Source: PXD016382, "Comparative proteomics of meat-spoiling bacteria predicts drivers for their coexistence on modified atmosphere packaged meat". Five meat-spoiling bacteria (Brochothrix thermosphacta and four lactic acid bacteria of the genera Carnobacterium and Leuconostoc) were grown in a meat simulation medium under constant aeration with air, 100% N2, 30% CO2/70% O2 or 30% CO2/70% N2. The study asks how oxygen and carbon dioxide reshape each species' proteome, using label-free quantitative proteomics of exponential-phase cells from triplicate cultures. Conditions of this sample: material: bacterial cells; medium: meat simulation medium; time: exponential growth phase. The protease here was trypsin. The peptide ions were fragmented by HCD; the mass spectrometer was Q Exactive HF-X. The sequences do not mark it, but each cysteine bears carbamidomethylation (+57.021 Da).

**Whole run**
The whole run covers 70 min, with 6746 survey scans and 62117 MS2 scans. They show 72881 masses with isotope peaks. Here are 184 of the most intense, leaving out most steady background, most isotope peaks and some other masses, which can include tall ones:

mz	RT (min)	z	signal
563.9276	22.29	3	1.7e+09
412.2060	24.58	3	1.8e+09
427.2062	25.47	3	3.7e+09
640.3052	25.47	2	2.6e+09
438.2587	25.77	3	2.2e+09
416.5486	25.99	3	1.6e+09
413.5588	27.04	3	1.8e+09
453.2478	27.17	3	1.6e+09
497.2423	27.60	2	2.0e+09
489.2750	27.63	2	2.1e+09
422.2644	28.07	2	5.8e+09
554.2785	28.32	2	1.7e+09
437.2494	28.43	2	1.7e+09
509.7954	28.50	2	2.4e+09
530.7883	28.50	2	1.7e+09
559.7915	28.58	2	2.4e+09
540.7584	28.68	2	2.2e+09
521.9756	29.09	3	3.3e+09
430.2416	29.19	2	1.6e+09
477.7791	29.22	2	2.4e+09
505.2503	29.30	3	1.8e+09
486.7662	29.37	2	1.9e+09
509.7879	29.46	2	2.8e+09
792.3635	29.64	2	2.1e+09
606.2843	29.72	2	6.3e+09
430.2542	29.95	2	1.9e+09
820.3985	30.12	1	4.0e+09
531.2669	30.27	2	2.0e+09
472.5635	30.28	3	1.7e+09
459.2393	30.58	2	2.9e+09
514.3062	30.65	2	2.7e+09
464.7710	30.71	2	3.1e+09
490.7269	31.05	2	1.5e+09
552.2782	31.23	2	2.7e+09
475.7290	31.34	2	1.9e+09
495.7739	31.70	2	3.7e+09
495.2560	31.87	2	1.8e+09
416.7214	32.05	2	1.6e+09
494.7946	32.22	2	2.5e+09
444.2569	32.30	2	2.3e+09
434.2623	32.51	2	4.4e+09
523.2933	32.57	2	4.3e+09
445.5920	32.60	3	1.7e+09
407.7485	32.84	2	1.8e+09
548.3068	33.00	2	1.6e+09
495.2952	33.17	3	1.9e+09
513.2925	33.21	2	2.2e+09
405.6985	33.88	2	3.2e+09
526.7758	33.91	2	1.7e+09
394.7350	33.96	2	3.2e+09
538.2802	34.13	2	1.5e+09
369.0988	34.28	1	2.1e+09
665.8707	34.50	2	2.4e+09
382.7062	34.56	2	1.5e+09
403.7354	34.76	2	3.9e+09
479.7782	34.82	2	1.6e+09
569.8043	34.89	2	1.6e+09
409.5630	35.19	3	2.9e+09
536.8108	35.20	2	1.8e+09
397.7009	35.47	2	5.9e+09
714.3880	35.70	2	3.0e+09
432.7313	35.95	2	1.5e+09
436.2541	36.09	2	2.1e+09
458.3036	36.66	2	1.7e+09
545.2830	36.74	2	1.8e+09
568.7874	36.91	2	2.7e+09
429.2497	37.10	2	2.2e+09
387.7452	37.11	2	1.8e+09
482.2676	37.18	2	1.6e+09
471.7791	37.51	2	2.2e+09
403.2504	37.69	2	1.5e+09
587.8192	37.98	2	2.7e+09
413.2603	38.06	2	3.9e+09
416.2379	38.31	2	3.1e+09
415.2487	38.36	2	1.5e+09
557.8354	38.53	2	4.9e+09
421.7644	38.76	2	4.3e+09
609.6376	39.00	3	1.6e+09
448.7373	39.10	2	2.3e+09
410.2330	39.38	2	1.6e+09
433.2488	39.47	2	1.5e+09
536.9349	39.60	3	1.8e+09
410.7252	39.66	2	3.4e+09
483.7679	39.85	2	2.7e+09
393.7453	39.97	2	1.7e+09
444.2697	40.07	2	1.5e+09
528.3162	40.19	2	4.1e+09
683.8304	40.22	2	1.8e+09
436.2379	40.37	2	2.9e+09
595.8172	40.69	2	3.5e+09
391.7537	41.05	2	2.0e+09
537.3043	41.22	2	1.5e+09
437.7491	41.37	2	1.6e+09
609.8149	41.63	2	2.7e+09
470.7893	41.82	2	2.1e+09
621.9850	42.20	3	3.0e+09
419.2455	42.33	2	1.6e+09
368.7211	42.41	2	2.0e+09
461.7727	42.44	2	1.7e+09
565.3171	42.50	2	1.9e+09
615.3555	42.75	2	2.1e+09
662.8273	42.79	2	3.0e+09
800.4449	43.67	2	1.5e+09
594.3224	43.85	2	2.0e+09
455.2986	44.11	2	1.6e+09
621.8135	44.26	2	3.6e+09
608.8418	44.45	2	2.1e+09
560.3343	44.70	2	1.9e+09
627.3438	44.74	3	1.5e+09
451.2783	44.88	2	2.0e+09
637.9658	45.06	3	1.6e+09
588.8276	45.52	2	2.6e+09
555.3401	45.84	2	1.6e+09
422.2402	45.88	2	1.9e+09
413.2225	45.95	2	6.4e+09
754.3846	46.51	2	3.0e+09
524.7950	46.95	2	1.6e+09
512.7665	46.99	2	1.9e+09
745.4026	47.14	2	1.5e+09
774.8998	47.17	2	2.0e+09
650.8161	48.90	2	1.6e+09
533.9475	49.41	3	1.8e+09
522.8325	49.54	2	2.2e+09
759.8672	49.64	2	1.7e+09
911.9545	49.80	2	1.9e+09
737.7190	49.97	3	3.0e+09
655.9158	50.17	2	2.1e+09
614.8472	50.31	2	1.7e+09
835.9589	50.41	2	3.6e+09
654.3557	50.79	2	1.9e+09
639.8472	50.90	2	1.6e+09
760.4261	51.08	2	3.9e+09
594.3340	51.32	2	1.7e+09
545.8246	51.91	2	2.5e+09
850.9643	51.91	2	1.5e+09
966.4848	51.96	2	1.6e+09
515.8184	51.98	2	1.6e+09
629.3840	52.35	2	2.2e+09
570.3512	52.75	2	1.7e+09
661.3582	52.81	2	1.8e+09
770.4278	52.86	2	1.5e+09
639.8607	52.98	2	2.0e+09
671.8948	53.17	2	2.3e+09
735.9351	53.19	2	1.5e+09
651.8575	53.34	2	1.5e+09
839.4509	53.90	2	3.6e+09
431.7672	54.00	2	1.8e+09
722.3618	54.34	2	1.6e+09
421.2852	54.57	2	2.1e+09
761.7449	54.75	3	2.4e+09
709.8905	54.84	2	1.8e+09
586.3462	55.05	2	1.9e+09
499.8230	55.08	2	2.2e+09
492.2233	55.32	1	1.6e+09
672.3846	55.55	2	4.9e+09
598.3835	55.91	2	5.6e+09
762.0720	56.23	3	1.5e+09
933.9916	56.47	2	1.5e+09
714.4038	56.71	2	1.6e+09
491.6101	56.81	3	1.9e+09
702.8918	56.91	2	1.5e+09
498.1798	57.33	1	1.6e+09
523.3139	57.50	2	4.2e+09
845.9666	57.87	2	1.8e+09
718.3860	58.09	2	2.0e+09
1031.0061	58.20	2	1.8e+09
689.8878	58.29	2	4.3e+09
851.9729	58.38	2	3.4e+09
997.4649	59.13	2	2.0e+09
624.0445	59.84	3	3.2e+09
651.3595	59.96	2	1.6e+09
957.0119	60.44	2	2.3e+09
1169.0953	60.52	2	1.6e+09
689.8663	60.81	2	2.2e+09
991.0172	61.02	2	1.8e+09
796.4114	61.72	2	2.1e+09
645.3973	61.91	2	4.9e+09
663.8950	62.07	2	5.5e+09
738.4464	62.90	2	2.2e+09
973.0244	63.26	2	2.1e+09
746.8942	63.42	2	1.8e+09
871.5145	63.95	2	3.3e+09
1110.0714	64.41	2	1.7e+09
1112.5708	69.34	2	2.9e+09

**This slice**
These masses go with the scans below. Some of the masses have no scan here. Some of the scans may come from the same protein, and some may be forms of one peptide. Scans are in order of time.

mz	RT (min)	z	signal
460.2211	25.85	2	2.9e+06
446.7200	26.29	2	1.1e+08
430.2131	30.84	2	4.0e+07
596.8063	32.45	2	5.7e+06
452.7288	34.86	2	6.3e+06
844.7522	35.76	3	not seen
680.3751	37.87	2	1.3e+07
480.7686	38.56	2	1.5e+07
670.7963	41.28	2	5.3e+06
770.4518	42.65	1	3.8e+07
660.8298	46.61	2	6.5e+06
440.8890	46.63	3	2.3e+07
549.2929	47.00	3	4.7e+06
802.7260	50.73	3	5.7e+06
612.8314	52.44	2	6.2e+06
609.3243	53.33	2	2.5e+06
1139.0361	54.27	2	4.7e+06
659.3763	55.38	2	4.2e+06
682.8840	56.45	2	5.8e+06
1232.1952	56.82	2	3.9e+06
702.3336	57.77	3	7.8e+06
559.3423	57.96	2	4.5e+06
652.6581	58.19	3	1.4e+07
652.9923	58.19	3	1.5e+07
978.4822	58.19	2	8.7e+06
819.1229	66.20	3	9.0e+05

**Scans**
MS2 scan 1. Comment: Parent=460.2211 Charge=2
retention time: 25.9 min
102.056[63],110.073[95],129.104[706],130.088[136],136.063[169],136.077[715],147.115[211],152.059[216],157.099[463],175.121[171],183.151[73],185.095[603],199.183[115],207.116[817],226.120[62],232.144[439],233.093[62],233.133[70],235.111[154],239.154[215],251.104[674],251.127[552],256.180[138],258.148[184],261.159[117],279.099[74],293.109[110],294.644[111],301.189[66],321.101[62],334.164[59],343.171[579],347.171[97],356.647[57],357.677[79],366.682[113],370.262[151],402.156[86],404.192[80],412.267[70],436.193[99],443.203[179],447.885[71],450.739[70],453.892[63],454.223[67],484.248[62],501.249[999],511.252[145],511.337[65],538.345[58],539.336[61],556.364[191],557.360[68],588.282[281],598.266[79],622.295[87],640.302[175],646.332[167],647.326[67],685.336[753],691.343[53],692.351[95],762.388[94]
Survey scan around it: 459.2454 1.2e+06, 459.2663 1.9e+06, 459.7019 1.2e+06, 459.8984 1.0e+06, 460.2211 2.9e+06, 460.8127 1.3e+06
Sequences that fit:
- AYPSPGN(+0.98)GR 0.99
Source protein: Carbamoyl phosphate synthase small chain (carA, A0A7Z8CX32)
Annotated peaks: y5 (501.249); a2 (207.116); y7 (685.336); imm Y (136.077); internal PS (185.095); y7++ (343.171); y5++ (251.127); internal PS-CO (157.099); y2 (232.144); y6 (588.282); y1 (175.121); b2 (235.111); y6++ (294.644); y3 (347.171); y4 (404.192); y7-H2O++ (334.164)

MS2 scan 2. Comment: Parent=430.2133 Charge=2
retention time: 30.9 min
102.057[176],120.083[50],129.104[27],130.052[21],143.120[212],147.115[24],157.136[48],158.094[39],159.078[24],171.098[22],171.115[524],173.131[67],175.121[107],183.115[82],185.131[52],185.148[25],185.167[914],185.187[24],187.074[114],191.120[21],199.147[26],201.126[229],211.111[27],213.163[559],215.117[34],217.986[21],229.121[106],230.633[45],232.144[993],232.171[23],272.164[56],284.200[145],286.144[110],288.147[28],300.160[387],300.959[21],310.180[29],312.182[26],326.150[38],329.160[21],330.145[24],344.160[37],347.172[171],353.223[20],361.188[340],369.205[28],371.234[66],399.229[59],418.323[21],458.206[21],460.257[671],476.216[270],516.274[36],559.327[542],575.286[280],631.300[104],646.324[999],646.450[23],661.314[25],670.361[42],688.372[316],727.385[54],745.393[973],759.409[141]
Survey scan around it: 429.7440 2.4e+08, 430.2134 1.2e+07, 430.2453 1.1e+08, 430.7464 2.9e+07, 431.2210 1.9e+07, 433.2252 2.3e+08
Sequences that fit:
- DIDFHGR 0.98
Source protein: ABC transporter ATP-binding protein/permease (MX635_03195, A0AAW8R6V1)
Annotated peaks: y2 (232.144); a2 (201.126); y1 (175.121); b2 (229.121); y5 (631.300); imm F (120.083); y1-NH3 (158.094); y4 (516.274); y2-NH3 (215.117); y3 (369.205); b2-H2O (211.111)
Likely also present: LGEVVEGR, charge 2, m/z 429.74; its peaks: b2 (171.115); b3 (300.160); y3 (361.188); b4 (399.229); y4 (460.257); y5 (559.327); y6 (688.372); y7 (745.393)

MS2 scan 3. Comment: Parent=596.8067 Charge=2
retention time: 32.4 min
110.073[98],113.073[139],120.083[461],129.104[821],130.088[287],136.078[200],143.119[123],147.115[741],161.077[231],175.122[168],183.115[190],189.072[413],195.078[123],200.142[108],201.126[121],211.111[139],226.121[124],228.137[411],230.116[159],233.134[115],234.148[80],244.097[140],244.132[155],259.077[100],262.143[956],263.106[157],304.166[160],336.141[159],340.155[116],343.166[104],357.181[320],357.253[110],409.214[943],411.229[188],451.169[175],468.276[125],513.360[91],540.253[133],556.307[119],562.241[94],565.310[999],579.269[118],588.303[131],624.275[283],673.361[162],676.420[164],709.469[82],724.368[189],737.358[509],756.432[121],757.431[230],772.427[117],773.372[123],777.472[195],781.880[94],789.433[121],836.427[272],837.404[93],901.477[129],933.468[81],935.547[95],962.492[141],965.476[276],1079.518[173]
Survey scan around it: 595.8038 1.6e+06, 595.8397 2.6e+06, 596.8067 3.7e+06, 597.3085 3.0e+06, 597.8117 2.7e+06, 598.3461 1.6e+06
Sequences that fit:
- INEVLNM(+15.99)ESK 0.99
Source protein: ABC transporter ATP-binding protein/permease (MX635_03195, A0AAW8R6V1)
Annotated peaks: y1-H2O (129.104); y1 (147.115); y6 (737.358); b2 (228.137); b3 (357.181); y1-NH3 (130.088); y5 (624.275); y8 (965.476); y7 (836.427); y9 (1079.518); y6-CH4SO (673.361); b2-NH3 (211.111); y8-CH4SO (901.477); y7-CH4SO (772.427); b3-NH3 (340.155); a2 (200.142); internal NEV (343.166); y2 (234.148)

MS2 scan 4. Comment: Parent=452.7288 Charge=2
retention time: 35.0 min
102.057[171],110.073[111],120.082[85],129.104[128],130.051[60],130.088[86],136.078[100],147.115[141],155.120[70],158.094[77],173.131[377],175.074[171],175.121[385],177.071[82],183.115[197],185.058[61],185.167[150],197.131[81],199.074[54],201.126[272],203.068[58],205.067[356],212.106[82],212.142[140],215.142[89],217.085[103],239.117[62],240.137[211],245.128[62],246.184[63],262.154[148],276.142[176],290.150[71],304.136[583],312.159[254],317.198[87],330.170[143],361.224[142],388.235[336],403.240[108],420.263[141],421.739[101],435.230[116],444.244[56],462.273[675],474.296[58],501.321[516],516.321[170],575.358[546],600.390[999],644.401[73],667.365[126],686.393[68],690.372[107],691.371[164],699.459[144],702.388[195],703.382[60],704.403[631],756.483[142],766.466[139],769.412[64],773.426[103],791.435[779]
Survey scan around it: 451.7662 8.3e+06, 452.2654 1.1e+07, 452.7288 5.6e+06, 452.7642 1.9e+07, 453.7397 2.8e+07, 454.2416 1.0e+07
Sequences that fit:
- DSGELLDR 0.90
Source protein: DNA primase (dnaG, A0A7Z8G463)
Annotated peaks: y1 (175.121); y6 (702.388); a2 (175.074); imm E (102.057); y4 (516.321); y3 (403.240); y1-NH3 (158.094); y2 (290.150); b2-H2O (185.058); b2 (203.068)
Likely also present: LSEITVSR, charge 2, m/z 452.76; its peaks: b2 (201.126); y2 (262.154); b3 (330.170); y3 (361.224); y4 (462.273); y5 (575.358); y6 (704.403); y7 (791.435)

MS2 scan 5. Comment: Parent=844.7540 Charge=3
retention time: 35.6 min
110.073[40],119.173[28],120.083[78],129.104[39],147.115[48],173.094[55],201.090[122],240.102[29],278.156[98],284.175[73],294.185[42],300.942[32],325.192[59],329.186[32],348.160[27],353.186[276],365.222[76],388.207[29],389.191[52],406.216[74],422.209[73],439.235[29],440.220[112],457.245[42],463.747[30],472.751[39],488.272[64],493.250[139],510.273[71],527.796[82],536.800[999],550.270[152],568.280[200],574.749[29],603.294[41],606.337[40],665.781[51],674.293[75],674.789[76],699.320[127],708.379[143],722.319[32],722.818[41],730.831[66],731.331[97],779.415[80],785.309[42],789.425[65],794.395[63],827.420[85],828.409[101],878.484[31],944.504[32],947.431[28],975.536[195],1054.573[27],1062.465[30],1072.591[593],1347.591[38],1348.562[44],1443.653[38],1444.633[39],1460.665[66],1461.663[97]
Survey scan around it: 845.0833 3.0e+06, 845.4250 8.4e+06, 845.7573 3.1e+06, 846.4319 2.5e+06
Sequences that fit: unidentified

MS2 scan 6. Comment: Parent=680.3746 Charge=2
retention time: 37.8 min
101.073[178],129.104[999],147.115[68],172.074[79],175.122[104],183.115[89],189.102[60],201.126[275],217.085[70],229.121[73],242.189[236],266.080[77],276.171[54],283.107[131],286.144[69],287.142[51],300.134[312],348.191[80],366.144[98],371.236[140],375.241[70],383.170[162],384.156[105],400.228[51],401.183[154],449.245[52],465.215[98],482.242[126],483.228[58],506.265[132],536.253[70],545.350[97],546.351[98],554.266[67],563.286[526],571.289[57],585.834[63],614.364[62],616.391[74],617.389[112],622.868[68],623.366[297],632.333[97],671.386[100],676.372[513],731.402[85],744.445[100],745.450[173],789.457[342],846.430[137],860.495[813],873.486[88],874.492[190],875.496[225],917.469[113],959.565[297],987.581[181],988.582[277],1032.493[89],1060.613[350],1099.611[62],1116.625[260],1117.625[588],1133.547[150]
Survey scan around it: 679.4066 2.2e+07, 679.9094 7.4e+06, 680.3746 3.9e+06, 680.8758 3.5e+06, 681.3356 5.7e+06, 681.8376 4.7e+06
Sequences that fit:
- NGQTVAIIGGTGSGK 0.99
Source protein: ABC transporter ATP-binding protein/permease (MX635_03195, A0AAW8R6V1)
Annotated peaks: y1-H2O (129.104); y10 (860.495); y7 (563.286); y8 (676.372); y12 (1060.613); y9 (789.457); b3 (300.134); y11 (959.565); internal TV (201.126); imm Q (101.073); b4-H2O (383.170); b4 (401.183); y6 (506.265); b3-NH3 (283.107); b5-H2O (482.242); b4-NH3 (384.156); internal TV-H2O (183.115); y4 (348.191); b2 (172.074); y1 (147.115); b6-NH3 (554.266); y13-H2O++ (585.834); b5-NH3 (483.228); b6 (571.289); y5 (449.245)
Likely also present: LKELEQAGIVTR, charge 2, m/z 678.91; its peaks: y1 (175.122); b2 (242.189); y2 (276.171); b3 (371.236); y3 (375.241); y5 (545.350); y7 (744.445); y8 (873.486)

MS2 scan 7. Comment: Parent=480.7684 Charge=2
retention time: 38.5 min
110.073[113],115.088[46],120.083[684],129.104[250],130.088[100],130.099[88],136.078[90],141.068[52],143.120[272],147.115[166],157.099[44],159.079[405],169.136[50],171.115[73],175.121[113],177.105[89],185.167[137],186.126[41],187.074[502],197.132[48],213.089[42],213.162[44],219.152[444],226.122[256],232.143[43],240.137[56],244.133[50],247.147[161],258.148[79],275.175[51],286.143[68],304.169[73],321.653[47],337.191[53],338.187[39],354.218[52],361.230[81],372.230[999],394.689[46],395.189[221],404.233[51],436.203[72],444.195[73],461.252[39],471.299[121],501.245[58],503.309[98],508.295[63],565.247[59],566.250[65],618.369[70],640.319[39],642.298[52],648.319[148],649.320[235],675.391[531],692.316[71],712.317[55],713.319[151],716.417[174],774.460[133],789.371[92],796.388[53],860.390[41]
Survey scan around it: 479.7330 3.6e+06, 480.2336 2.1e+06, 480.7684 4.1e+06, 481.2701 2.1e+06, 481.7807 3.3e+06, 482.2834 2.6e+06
Sequences that fit:
- DAVGFVPQK 0.99
Source protein: ABC transporter ATP-binding protein/permease (MX635_03195, A0AAW8R6V1)
Annotated peaks: y3 (372.230); imm F (120.083); y6 (675.391); b2 (187.074); internal FV-CO (219.152); a2 (159.079); internal AV-CO (143.120); internal PQ (226.122); y1-H2O (129.104); y1 (147.115); internal FV (247.147); y7 (774.460); y4 (471.299); y1-NH3 (130.088); a3 (258.148); internal AV (171.115); internal VGF (304.169); y5 (618.369); b3 (286.143); y3-H2O (354.218); y2 (275.175); internal VP-CO (169.136); internal VP (197.132); internal VG (157.099)

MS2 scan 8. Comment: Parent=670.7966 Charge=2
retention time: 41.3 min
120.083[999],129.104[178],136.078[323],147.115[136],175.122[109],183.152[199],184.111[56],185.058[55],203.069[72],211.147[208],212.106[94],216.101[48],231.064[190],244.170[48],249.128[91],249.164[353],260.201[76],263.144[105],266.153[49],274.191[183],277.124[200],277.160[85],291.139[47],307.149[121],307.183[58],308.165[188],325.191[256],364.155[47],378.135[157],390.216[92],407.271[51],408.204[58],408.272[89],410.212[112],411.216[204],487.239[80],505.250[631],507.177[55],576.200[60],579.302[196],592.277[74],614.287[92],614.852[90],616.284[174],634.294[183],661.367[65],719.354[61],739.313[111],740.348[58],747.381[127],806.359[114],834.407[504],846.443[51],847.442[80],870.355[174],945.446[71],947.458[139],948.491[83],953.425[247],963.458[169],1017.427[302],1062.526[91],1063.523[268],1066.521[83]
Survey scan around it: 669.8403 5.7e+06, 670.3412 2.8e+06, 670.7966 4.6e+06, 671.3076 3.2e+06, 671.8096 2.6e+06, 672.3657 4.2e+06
Sequences that fit:
- DDFESIEPTCK 0.99
Source protein: Carbamoyl phosphate synthase small chain (carA, A0A7Z8CX32)
Annotated peaks: imm F (120.083); y4 (505.250); y7 (834.407); b2 (231.064); y5 (634.294); y1-H2O (129.104); y5-H2O (616.284); y8 (963.458); b3 (378.135); y1 (147.115); y6 (747.381); y2 (307.149); y4-H2O (487.239); a2 (203.069); y8-H2O (945.446); b5-H2O (576.200); b4 (507.177); internal FES (364.155)
Likely also present: NPIFMM(+15.99)SDSGAR, charge 2, m/z 671.31; its peaks: y1 (175.122); b2 (212.106); b3 (325.191); y4 (390.216); y6 (592.277); y7 (739.313); y8 (870.355); y9 (1017.427)

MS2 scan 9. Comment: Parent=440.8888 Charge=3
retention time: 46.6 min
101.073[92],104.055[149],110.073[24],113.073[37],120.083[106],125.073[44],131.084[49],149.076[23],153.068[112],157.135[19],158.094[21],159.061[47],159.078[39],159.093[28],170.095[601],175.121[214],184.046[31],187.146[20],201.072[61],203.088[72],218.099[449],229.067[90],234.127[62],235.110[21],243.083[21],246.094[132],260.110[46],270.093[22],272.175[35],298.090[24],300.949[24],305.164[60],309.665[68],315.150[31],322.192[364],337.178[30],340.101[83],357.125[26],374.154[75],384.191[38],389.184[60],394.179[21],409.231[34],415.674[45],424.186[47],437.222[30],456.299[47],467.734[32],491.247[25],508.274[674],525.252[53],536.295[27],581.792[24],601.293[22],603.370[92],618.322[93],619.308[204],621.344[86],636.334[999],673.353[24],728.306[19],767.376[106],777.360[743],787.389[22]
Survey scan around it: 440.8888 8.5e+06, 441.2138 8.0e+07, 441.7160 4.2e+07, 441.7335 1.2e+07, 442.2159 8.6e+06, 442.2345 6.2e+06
Sequences that fit:
- GTLDFNHVDFR 0.99
Source protein: ABC transporter ATP-binding protein/permease (MX635_03195, A0AAW8R6V1)
Annotated peaks: y2 (322.192); y1 (175.121); imm F (120.083); y2-NH3 (305.164); y8++ (525.252); a2 (131.084); b2 (159.078); y7++ (467.734); y5++ (337.178); y3 (437.222); y4 (536.295); imm H (110.073); y5 (673.353); y9++ (581.792); y6 (787.389); y1-NH3 (158.094)

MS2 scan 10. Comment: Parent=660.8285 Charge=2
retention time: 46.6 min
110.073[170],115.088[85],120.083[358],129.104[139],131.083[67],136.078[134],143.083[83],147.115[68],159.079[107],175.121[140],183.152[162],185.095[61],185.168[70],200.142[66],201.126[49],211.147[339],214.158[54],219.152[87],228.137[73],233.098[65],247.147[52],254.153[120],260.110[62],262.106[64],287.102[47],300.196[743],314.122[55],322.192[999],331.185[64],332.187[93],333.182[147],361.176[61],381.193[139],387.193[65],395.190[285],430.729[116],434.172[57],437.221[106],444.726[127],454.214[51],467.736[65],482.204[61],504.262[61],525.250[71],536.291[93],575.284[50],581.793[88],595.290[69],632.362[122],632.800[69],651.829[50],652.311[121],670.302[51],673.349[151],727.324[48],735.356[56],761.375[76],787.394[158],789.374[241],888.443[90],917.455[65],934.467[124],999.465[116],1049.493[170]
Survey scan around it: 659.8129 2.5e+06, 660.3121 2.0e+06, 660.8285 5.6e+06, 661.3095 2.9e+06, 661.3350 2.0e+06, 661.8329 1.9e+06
Same neutral mass as scan 9, in a different charge state and at about the same time. The peaks in common include scan 9's y2, y3, y4, y5, y6, y7++, y8++ and y9++.
Sequences that fit:
- GTLDFNHVDFR 0.99
Source protein: ABC transporter ATP-binding protein/permease (MX635_03195, A0AAW8R6V1)
Annotated peaks: y2 (322.192); imm F (120.083); imm H (110.073); y8 (1049.493); y6 (787.394); y5 (673.349); y1 (175.121); y7 (934.467); precursor-NH3++ (652.311); b3-H2O (254.153); b9 (999.465); b2 (159.079); y3 (437.221); y4 (536.291); y9++ (581.793); y8++ (525.250); a2 (131.083); b4 (387.193); y7++ (467.736); precursor-H2O++ (651.829)

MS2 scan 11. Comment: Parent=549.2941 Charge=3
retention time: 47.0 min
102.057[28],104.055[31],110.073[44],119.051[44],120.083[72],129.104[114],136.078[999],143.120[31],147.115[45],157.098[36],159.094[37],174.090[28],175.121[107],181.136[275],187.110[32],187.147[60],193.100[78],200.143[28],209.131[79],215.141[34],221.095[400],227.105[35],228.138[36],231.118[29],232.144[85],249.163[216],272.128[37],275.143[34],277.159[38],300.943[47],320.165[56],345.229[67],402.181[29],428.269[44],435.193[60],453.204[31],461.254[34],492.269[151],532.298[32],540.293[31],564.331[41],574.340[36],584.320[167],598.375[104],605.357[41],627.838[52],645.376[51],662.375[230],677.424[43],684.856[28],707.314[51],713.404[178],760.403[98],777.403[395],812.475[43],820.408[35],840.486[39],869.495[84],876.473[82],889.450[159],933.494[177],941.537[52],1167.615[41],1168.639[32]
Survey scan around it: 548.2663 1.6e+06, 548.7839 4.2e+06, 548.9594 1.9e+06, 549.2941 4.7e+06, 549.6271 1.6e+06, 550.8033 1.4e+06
Sequences that fit:
- YLNSPETYLFNKR as its M+1 isotope 0.95
Source protein: DNA primase (dnaG, A0A7Z8G463)
Annotated peaks: imm Y (136.078); a2 (249.163); y9++ (584.320); y1 (175.121); y3++ (209.131); imm F (120.083); y7 (941.537); y10++ (627.838); y5 (677.424); y9 (1167.615); y4 (564.331); y6 (840.486); b2 (277.159); y11++ (684.856); imm E (102.057)

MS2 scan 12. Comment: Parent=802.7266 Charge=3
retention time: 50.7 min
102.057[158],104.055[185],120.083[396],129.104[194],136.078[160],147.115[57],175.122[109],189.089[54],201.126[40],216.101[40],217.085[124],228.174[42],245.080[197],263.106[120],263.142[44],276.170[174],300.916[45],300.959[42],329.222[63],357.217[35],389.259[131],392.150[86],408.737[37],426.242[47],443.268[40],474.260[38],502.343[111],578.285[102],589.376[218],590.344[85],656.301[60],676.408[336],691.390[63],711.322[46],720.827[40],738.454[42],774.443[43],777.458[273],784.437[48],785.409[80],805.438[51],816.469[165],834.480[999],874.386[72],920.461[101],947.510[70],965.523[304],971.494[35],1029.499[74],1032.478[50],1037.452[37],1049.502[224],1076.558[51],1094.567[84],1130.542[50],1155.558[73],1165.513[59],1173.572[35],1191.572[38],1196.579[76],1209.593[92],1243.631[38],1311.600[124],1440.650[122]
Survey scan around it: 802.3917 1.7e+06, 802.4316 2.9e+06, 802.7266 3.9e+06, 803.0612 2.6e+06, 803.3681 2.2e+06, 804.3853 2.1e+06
Sequences that fit:
- KVTNFTNDEFDEMGTSSLITR as its M+1 isotope 0.99
Source protein: ABC transporter ATP-binding protein/permease (MX635_03195, A0AAW8R6V1)
Annotated peaks: y8 (834.480); imm F (120.083); y6 (676.408); y9 (965.523); y7 (777.458); b9 (1049.502); y5 (589.376); internal DE (245.080); imm M (104.055); y2 (276.170); y8-H2O (816.469); imm E (102.057); y3 (389.259); b11 (1311.600); internal DE-CO (217.085); b12 (1440.650); internal FD (263.106); y4 (502.343); y1 (175.122); b8 (920.461); y11 (1209.593); internal DEF (392.150); b5 (590.344); y10 (1094.567); b10 (1196.579); y9-H2O (947.510); b3 (329.222); b6 (691.390); b11++ (656.301); internal TS (189.089); b7 (805.438); y10-H2O (1076.558); b9-NH3 (1032.478); b4-NH3 (426.242); b2 (228.174); b4 (443.268); b12++ (720.827); internal VT (201.126); internal TN (216.101); y9-H2O++ (474.260); y8-H2O++ (408.737)

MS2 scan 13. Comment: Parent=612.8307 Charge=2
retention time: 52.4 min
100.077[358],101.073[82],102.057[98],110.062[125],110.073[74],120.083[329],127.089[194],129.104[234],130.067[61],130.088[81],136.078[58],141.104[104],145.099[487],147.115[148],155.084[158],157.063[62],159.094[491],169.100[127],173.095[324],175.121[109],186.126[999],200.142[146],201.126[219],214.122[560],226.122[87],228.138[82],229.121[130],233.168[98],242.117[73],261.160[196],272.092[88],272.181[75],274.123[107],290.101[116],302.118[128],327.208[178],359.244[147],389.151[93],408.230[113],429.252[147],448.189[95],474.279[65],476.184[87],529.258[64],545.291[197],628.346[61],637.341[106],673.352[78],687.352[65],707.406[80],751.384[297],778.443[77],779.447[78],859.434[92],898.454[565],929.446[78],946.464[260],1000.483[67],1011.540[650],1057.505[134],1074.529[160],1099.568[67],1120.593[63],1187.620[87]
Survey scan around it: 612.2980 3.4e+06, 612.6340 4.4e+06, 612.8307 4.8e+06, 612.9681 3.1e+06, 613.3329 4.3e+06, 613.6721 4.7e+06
Sequences that fit:
- NVLFNYDLAR 0.99
Source protein: DNA primase (dnaG, A0A7Z8G463)
Annotated peaks: a2 (186.126); y8 (1011.540); y7 (898.454); b2 (214.122); imm F (120.083); b6 (751.384); b3 (327.208); y3 (359.244); y1 (175.121); y5 (637.341); b4 (474.279); imm Y (136.078)
Likely also present: ATSSDWLQSWQHFNK, charge 3, m/z 612.30; its peaks: y1 (147.115); b2 (173.095); y2 (261.160); y3 (408.230); y4 (545.291); y5 (673.352); y6 (859.434); y7 (946.464); y8 (1074.529)

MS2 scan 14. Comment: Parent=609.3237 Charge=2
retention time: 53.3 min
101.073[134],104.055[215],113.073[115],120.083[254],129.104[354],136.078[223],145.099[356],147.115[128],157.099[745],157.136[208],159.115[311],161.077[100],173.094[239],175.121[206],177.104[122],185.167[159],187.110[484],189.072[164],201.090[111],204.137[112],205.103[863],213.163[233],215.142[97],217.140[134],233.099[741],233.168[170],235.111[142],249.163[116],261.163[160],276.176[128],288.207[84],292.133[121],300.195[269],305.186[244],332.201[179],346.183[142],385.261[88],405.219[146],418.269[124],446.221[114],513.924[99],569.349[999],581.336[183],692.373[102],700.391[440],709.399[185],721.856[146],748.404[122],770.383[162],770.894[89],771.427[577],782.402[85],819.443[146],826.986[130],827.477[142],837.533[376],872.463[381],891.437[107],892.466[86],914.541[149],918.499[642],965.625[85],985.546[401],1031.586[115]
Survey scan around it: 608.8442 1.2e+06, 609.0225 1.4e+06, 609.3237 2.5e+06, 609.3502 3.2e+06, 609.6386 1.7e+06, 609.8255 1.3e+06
Sequences that fit:
- TMLYQYLTGK 0.99
Source protein: DNA primase (dnaG, A0A7Z8G463)
Annotated peaks: a2 (205.103); b2 (233.099); y2-NH3 (187.110); y8 (985.546); y7 (872.463); y1-H2O (129.104); y3 (305.186); imm Y (136.078); imm M (104.055); y6 (709.399); y5 (581.336); internal LYQ (405.219); b3 (346.183); imm Q (101.073); y1 (147.115); y4 (418.269); y2 (204.137); y6-NH3 (692.373)

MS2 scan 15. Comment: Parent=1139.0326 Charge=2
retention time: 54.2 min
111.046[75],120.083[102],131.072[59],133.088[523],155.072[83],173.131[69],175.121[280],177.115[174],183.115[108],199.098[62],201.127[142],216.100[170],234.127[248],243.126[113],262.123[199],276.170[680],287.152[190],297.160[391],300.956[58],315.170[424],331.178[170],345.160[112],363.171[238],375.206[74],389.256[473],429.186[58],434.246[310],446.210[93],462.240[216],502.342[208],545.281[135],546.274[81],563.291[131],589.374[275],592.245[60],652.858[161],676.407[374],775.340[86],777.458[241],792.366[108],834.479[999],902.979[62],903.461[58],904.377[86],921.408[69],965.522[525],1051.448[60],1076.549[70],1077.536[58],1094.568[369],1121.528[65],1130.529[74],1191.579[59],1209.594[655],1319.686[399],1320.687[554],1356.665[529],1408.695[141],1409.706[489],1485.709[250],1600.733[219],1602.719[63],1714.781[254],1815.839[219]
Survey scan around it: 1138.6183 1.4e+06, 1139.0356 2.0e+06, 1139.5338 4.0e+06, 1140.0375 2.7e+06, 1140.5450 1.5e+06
Sequences that fit:
- VTNFTNDEFDEMGTSSLITR 0.99
Source protein: ABC transporter ATP-binding protein/permease (MX635_03195, A0AAW8R6V1)
Annotated peaks: y8 (834.479); y2 (276.170); y11 (1209.594); y12 (1356.665); y9 (965.522); y3 (389.256); b3 (315.170); b3-H2O (297.160); y6 (676.407); y10 (1094.568); a4 (434.246); y1 (175.121); y5 (589.374); y15 (1714.781); y13 (1485.709); internal NF-CO (234.127); y7 (777.458); internal TNF (363.171); y14 (1600.733); y16 (1815.839); b4 (462.240); y4 (502.342); internal NF (262.123); internal TN (216.100); b2 (201.127); b5-H2O (545.281); b5 (563.291); internal TNF-H2O (345.160); b7 (792.366); b2-H2O (183.115); imm F (120.083); b7-NH3 (775.340); b8-NH3 (904.377); precursor-NH3++ (1130.529); y10-H2O (1076.549); b8 (921.408); a2 (173.131); b9-NH3 (1051.448); y11-H2O (1191.579); y10-NH3 (1077.536)

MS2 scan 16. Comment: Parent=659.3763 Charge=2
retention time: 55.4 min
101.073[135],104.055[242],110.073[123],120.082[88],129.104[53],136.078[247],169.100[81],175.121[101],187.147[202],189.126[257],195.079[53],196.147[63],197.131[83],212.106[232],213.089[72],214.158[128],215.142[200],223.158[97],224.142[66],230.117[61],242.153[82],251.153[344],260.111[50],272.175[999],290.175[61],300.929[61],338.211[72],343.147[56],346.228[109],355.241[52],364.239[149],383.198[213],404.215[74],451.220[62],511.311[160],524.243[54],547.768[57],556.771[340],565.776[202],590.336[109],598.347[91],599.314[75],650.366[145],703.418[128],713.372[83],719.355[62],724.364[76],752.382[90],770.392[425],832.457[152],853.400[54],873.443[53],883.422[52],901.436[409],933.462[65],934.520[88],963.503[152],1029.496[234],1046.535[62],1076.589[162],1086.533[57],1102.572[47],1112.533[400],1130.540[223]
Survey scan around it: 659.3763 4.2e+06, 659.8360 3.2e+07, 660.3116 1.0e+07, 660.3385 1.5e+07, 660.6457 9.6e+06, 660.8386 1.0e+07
Sequences that fit:
- QLLMEITNLSR 0.90
Source protein: DNA primase (dnaG, A0A7Z8G463)
Annotated peaks: imm M (104.055); y9 (1076.589); y7 (832.457); y8 (963.503); precursor-H2O++ (650.366); a1 (101.073); y6 (703.418); a2 (214.158); y5 (590.336); y1 (175.121); b2 (242.153); b3-NH3 (338.211); b2-H2O (224.142); b3 (355.241)

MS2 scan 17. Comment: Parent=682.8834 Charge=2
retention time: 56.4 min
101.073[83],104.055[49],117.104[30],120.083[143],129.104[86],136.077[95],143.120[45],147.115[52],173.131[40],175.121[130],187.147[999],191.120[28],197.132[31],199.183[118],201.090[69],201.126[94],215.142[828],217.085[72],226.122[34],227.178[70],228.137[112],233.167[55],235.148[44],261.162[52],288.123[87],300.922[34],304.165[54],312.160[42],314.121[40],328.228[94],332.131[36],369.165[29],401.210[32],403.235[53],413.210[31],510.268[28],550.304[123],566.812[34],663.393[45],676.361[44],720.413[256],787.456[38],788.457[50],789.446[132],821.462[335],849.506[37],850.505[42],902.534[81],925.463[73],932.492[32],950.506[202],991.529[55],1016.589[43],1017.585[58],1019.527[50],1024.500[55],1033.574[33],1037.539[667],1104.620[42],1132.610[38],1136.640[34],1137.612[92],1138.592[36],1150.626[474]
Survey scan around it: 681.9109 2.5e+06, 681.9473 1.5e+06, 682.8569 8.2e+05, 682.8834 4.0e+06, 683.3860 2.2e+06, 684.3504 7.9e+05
Sequences that fit:
- TLLSETGLFVER 0.99
Source protein: DNA primase (dnaG, A0A7Z8G463)
Annotated peaks: a2 (187.147); b2 (215.142); y9 (1037.539); y10 (1150.626); y7 (821.462); y6 (720.413); y8 (950.506); imm F (120.083); y1 (175.121); y4 (550.304); internal LL-CO (199.183); b3 (328.228); internal LS (201.126); internal ETG (288.123); internal SE (217.085); internal LL (227.178); internal LF-CO (233.167); y2 (304.165); y3 (403.235); internal LF (261.162); y9-H2O (1019.527); y5 (663.393); internal LS-CO (173.131); y10-H2O (1132.610); y10-H2O++ (566.812); y8-H2O (932.492); internal ETGL (401.210); b2-H2O (197.132); y9-H2O++ (510.268)

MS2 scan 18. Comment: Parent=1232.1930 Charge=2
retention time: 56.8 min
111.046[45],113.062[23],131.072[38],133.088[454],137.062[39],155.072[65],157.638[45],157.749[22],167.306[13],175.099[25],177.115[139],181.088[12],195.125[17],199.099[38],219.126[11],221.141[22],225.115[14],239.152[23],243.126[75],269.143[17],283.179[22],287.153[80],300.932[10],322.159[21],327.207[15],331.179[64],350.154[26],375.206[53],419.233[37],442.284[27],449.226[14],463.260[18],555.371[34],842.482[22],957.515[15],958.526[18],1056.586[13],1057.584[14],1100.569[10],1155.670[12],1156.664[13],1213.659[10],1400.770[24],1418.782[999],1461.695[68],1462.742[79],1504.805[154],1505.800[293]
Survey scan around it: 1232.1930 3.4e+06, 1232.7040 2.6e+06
Sequences that fit: no confident match

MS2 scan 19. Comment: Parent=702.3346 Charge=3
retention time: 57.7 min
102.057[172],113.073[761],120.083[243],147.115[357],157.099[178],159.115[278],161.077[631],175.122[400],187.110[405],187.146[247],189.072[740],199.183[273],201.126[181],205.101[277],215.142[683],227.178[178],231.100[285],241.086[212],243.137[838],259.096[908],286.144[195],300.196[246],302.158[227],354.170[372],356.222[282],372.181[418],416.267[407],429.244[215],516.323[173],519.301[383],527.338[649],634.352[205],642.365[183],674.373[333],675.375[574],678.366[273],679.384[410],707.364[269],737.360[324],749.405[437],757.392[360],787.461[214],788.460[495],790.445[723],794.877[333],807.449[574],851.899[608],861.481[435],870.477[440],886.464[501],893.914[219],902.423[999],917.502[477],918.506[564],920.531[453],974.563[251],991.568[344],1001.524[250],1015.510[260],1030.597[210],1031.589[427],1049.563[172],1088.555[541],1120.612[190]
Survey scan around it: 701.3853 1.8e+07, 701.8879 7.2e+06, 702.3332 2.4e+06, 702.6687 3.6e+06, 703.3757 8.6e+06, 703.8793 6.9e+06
Sequences that fit:
- GMITNDTEDLEHAFDQLR 0.99
Source protein: a variant or close relative of Carbamoyl phosphate synthase small chain (carA, A0A7Z8CX32)
Annotated peaks: y15++ (902.423); b2 (189.072); a2 (161.077); y14++ (851.899); y7 (886.464); y6 (749.405); y3 (416.267); y1 (175.122); y13++ (794.877); y12++ (737.360); y5 (678.366); y8 (1015.510); imm F (120.083); b3 (302.158); y15-NH3++ (893.914); imm E (102.057)
Likely also present: SVLELAGVADITSK, charge 2, m/z 701.90; its peaks: y1 (147.115); b2 (187.110); b3 (300.196); y6 (634.352); y8 (790.445); y9 (861.481); y10 (974.563)

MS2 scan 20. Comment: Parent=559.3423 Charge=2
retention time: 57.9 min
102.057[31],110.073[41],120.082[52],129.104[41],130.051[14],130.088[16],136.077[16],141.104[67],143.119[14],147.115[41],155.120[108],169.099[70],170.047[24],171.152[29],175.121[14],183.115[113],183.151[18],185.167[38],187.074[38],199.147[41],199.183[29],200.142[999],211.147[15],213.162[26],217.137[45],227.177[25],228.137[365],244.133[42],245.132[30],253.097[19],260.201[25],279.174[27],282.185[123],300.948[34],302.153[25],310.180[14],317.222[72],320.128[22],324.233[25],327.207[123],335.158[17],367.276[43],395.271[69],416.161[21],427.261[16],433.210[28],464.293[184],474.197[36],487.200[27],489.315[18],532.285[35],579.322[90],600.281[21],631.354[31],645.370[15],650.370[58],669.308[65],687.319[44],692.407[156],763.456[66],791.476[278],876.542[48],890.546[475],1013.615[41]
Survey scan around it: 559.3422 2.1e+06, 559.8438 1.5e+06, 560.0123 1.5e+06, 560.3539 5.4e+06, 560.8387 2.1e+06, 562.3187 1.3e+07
Sequences that fit:
- NIVVIDFGLK 0.99
Source protein: Carbamoyl phosphate synthase small chain (carA, A0A7Z8CX32)
Annotated peaks: a2 (200.142); y8 (890.546); b2 (228.137); y7 (791.476); y4 (464.293); y6 (692.407); b3 (327.207); y5 (579.322); y3 (317.222); imm F (120.082); y1-H2O (129.104); y1 (147.115); internal VV (199.147); internal IV-CO (185.167); internal VV-CO (171.152); internal IDFG (433.210); internal IV (213.162); y2 (260.201); internal DFG (320.128); internal VVID (427.261); y1-NH3 (130.088); b3-NH3 (310.180)

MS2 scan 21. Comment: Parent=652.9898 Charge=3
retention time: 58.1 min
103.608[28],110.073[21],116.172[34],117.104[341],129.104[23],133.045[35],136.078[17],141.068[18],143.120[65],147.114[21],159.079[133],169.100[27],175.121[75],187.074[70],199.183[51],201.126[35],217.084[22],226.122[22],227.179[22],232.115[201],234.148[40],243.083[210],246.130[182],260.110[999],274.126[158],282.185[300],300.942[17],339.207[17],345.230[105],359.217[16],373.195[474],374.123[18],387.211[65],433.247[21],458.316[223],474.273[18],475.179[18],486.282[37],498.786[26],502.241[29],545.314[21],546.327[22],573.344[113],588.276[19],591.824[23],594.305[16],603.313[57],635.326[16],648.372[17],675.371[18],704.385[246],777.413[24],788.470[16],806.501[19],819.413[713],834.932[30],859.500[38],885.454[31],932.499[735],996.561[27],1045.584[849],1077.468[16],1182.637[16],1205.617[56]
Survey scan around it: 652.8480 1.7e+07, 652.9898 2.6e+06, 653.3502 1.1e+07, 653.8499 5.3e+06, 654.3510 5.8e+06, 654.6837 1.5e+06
Sequences that fit:
- DATDEEIWHALEIAQSK as its M+1 isotope 0.45
- DATDEELWHALEIAQSK as its M+1 isotope 0.45
Leucine and isoleucine cannot be told apart here.
Source protein: ABC transporter ATP-binding protein/permease (MX635_03195, A0AAW8R6V1)
Annotated peaks for the leading candidate: y12-NH3++ (704.385); a2 (159.079); b2 (187.074); y2 (234.148); y8 (859.500); y15++ (885.454); y14++ (834.932); y9 (996.561); y9++ (498.786); y13++ (777.413); y10++ (591.824); y1-H2O (129.104); y5 (546.327); y4 (433.247); imm H (110.073); y1 (147.114); y6 (675.371); y11++ (648.372); y10 (1182.637); y7 (788.470)

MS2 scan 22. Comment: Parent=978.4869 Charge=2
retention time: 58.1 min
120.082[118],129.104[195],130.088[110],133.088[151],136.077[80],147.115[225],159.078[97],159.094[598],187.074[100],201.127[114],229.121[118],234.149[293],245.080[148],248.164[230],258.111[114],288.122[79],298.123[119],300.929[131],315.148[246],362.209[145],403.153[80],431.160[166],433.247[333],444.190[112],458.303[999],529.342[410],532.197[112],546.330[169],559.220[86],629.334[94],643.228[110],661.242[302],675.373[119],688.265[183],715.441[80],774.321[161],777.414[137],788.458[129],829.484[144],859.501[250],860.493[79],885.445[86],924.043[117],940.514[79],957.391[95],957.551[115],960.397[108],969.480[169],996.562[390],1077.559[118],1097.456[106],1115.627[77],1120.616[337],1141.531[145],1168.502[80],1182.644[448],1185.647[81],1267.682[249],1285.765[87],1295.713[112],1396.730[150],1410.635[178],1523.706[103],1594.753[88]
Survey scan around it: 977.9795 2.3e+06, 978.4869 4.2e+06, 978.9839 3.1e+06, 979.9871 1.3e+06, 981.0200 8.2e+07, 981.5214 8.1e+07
Sequences that fit:
- DATDEEIWHALEIAQSK 0.85
- DATDEELWHALEIAQSK 0.15
Leucine and isoleucine cannot be told apart here.
Source protein: ABC transporter ATP-binding protein/permease (MX635_03195, A0AAW8R6V1)
Annotated peaks for the leading candidate: imm W (159.094); y10 (1182.644); y9 (996.562); y4 (433.247); b6 (661.242); y2 (234.149); y8 (859.501); y1 (147.115); y1-H2O (129.104); b12 (1410.635); y5 (546.330); precursor-H2O++ (969.480); b7 (774.321); internal DE (245.080); y3 (362.209); y13++ (777.414); y7 (788.458); y6 (675.373); b5 (532.197); y11 (1295.713); y1-NH3 (130.088); b6-H2O (643.228); b8 (960.397); b9 (1097.456); b13 (1523.706); b2 (187.074); a2 (159.078); b14 (1594.753); y15++ (885.445); b10 (1168.502); b4 (403.153); b3 (288.122)

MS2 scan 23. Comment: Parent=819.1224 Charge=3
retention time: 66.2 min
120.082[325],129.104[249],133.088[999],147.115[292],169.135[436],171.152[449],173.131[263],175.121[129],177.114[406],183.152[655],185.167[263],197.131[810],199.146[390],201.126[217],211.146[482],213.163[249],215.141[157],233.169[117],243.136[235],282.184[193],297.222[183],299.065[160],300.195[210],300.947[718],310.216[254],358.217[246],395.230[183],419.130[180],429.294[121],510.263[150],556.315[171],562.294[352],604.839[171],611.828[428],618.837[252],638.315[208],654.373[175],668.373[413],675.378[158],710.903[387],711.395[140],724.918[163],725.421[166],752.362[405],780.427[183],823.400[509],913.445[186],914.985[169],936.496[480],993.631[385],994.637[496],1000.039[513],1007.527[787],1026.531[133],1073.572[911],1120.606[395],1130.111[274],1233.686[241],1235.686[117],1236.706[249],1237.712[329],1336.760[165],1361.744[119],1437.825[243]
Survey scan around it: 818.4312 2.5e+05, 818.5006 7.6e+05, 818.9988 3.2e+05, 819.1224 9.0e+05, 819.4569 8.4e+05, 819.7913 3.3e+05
Sequences that fit:
- VPIFGICLGHQLIALANGADTFK 0.99
Source protein: Carbamoyl phosphate synthase small chain (carA, A0A7Z8CX32)
Annotated peaks: y20++ (1073.572); b2 (197.131); y10 (1007.527); internal PI-CO (183.152); y19++ (1000.039); y8 (823.400); internal PI (211.146); y9 (936.496); a2 (169.135); b11++ (611.828); b12++ (668.373); y7 (752.362); y11 (1120.606); imm F (120.082); y1 (147.115); y21++ (1130.111); b3 (310.216); y1-H2O (129.104); internal PIF (358.217); y12 (1233.686); y6 (638.315); y3 (395.230); y17++ (914.985); b13++ 13C (725.421); b13++ (724.918); y4 (510.263); y13 (1361.744)

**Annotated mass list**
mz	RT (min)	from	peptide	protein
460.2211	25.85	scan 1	AYPSPGN(+0.98)GR	carA
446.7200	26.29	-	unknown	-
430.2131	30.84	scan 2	DIDFHGR	ABC transporter ATP-binding protein/permease (A0AAW8R6V1)
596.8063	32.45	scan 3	INEVLNM(+15.99)ESK	ABC transporter ATP-binding protein/permease (A0AAW8R6V1)
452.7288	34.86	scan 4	DSGELLDR	dnaG
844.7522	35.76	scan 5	unknown	-
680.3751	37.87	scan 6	NGQTVAIIGGTGSGK	ABC transporter ATP-binding protein/permease (A0AAW8R6V1)
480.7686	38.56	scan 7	DAVGFVPQK	ABC transporter ATP-binding protein/permease (A0AAW8R6V1)
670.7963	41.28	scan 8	DDFESIEPTCK	carA
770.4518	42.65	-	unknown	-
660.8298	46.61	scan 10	GTLDFNHVDFR	ABC transporter ATP-binding protein/permease (A0AAW8R6V1)
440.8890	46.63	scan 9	GTLDFNHVDFR	ABC transporter ATP-binding protein/permease (A0AAW8R6V1)
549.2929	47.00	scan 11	YLNSPETYLFNKR as its M+1 isotope	dnaG
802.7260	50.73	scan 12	KVTNFTNDEFDEMGTSSLITR as its M+1 isotope	ABC transporter ATP-binding protein/permease (A0AAW8R6V1)
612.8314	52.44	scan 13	NVLFNYDLAR	dnaG
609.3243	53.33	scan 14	TMLYQYLTGK	dnaG
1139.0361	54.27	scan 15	VTNFTNDEFDEMGTSSLITR	ABC transporter ATP-binding protein/permease (A0AAW8R6V1)
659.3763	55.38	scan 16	QLLMEITNLSR	dnaG
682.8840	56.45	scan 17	TLLSETGLFVER	dnaG
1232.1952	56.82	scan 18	unknown	-
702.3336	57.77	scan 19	GMITNDTEDLEHAFDQLR	a variant or close relative of carA
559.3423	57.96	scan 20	NIVVIDFGLK	carA
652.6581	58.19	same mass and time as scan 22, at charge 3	DATDEEIWHALEIAQSK	ABC transporter ATP-binding protein/permease (A0AAW8R6V1)
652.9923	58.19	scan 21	DATDEEIWHALEIAQSK as its M+1 isotope (I or L uncertain)	ABC transporter ATP-binding protein/permease (A0AAW8R6V1)
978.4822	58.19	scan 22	DATDEEIWHALEIAQSK	ABC transporter ATP-binding protein/permease (A0AAW8R6V1)
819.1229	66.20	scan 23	VPIFGICLGHQLIALANGADTFK	carA

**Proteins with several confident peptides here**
- Scans 1, 8, 19, 20 and 23: 5 peptides of Carbamoyl phosphate synthase small chain (carA, A0A7Z8CX32) or of its close relatives.
- Scans 2, 3, 6, 7, 9, 10, 12, 15, 21 and 22: 8 peptides of ABC transporter ATP-binding protein/permease (MX635_03195, A0AAW8R6V1). These scans cover residues 93-113, 304-313, 329-339, 350-371, 406-414 and 432-448 of its 573 residues.
- Scans 4, 11, 13, 14, 16 and 17: 6 peptides of DNA primase (dnaG, A0A7Z8G463). These scans cover residues 169-178, 183-202, 239-261 and 617-627 of its 631 residues.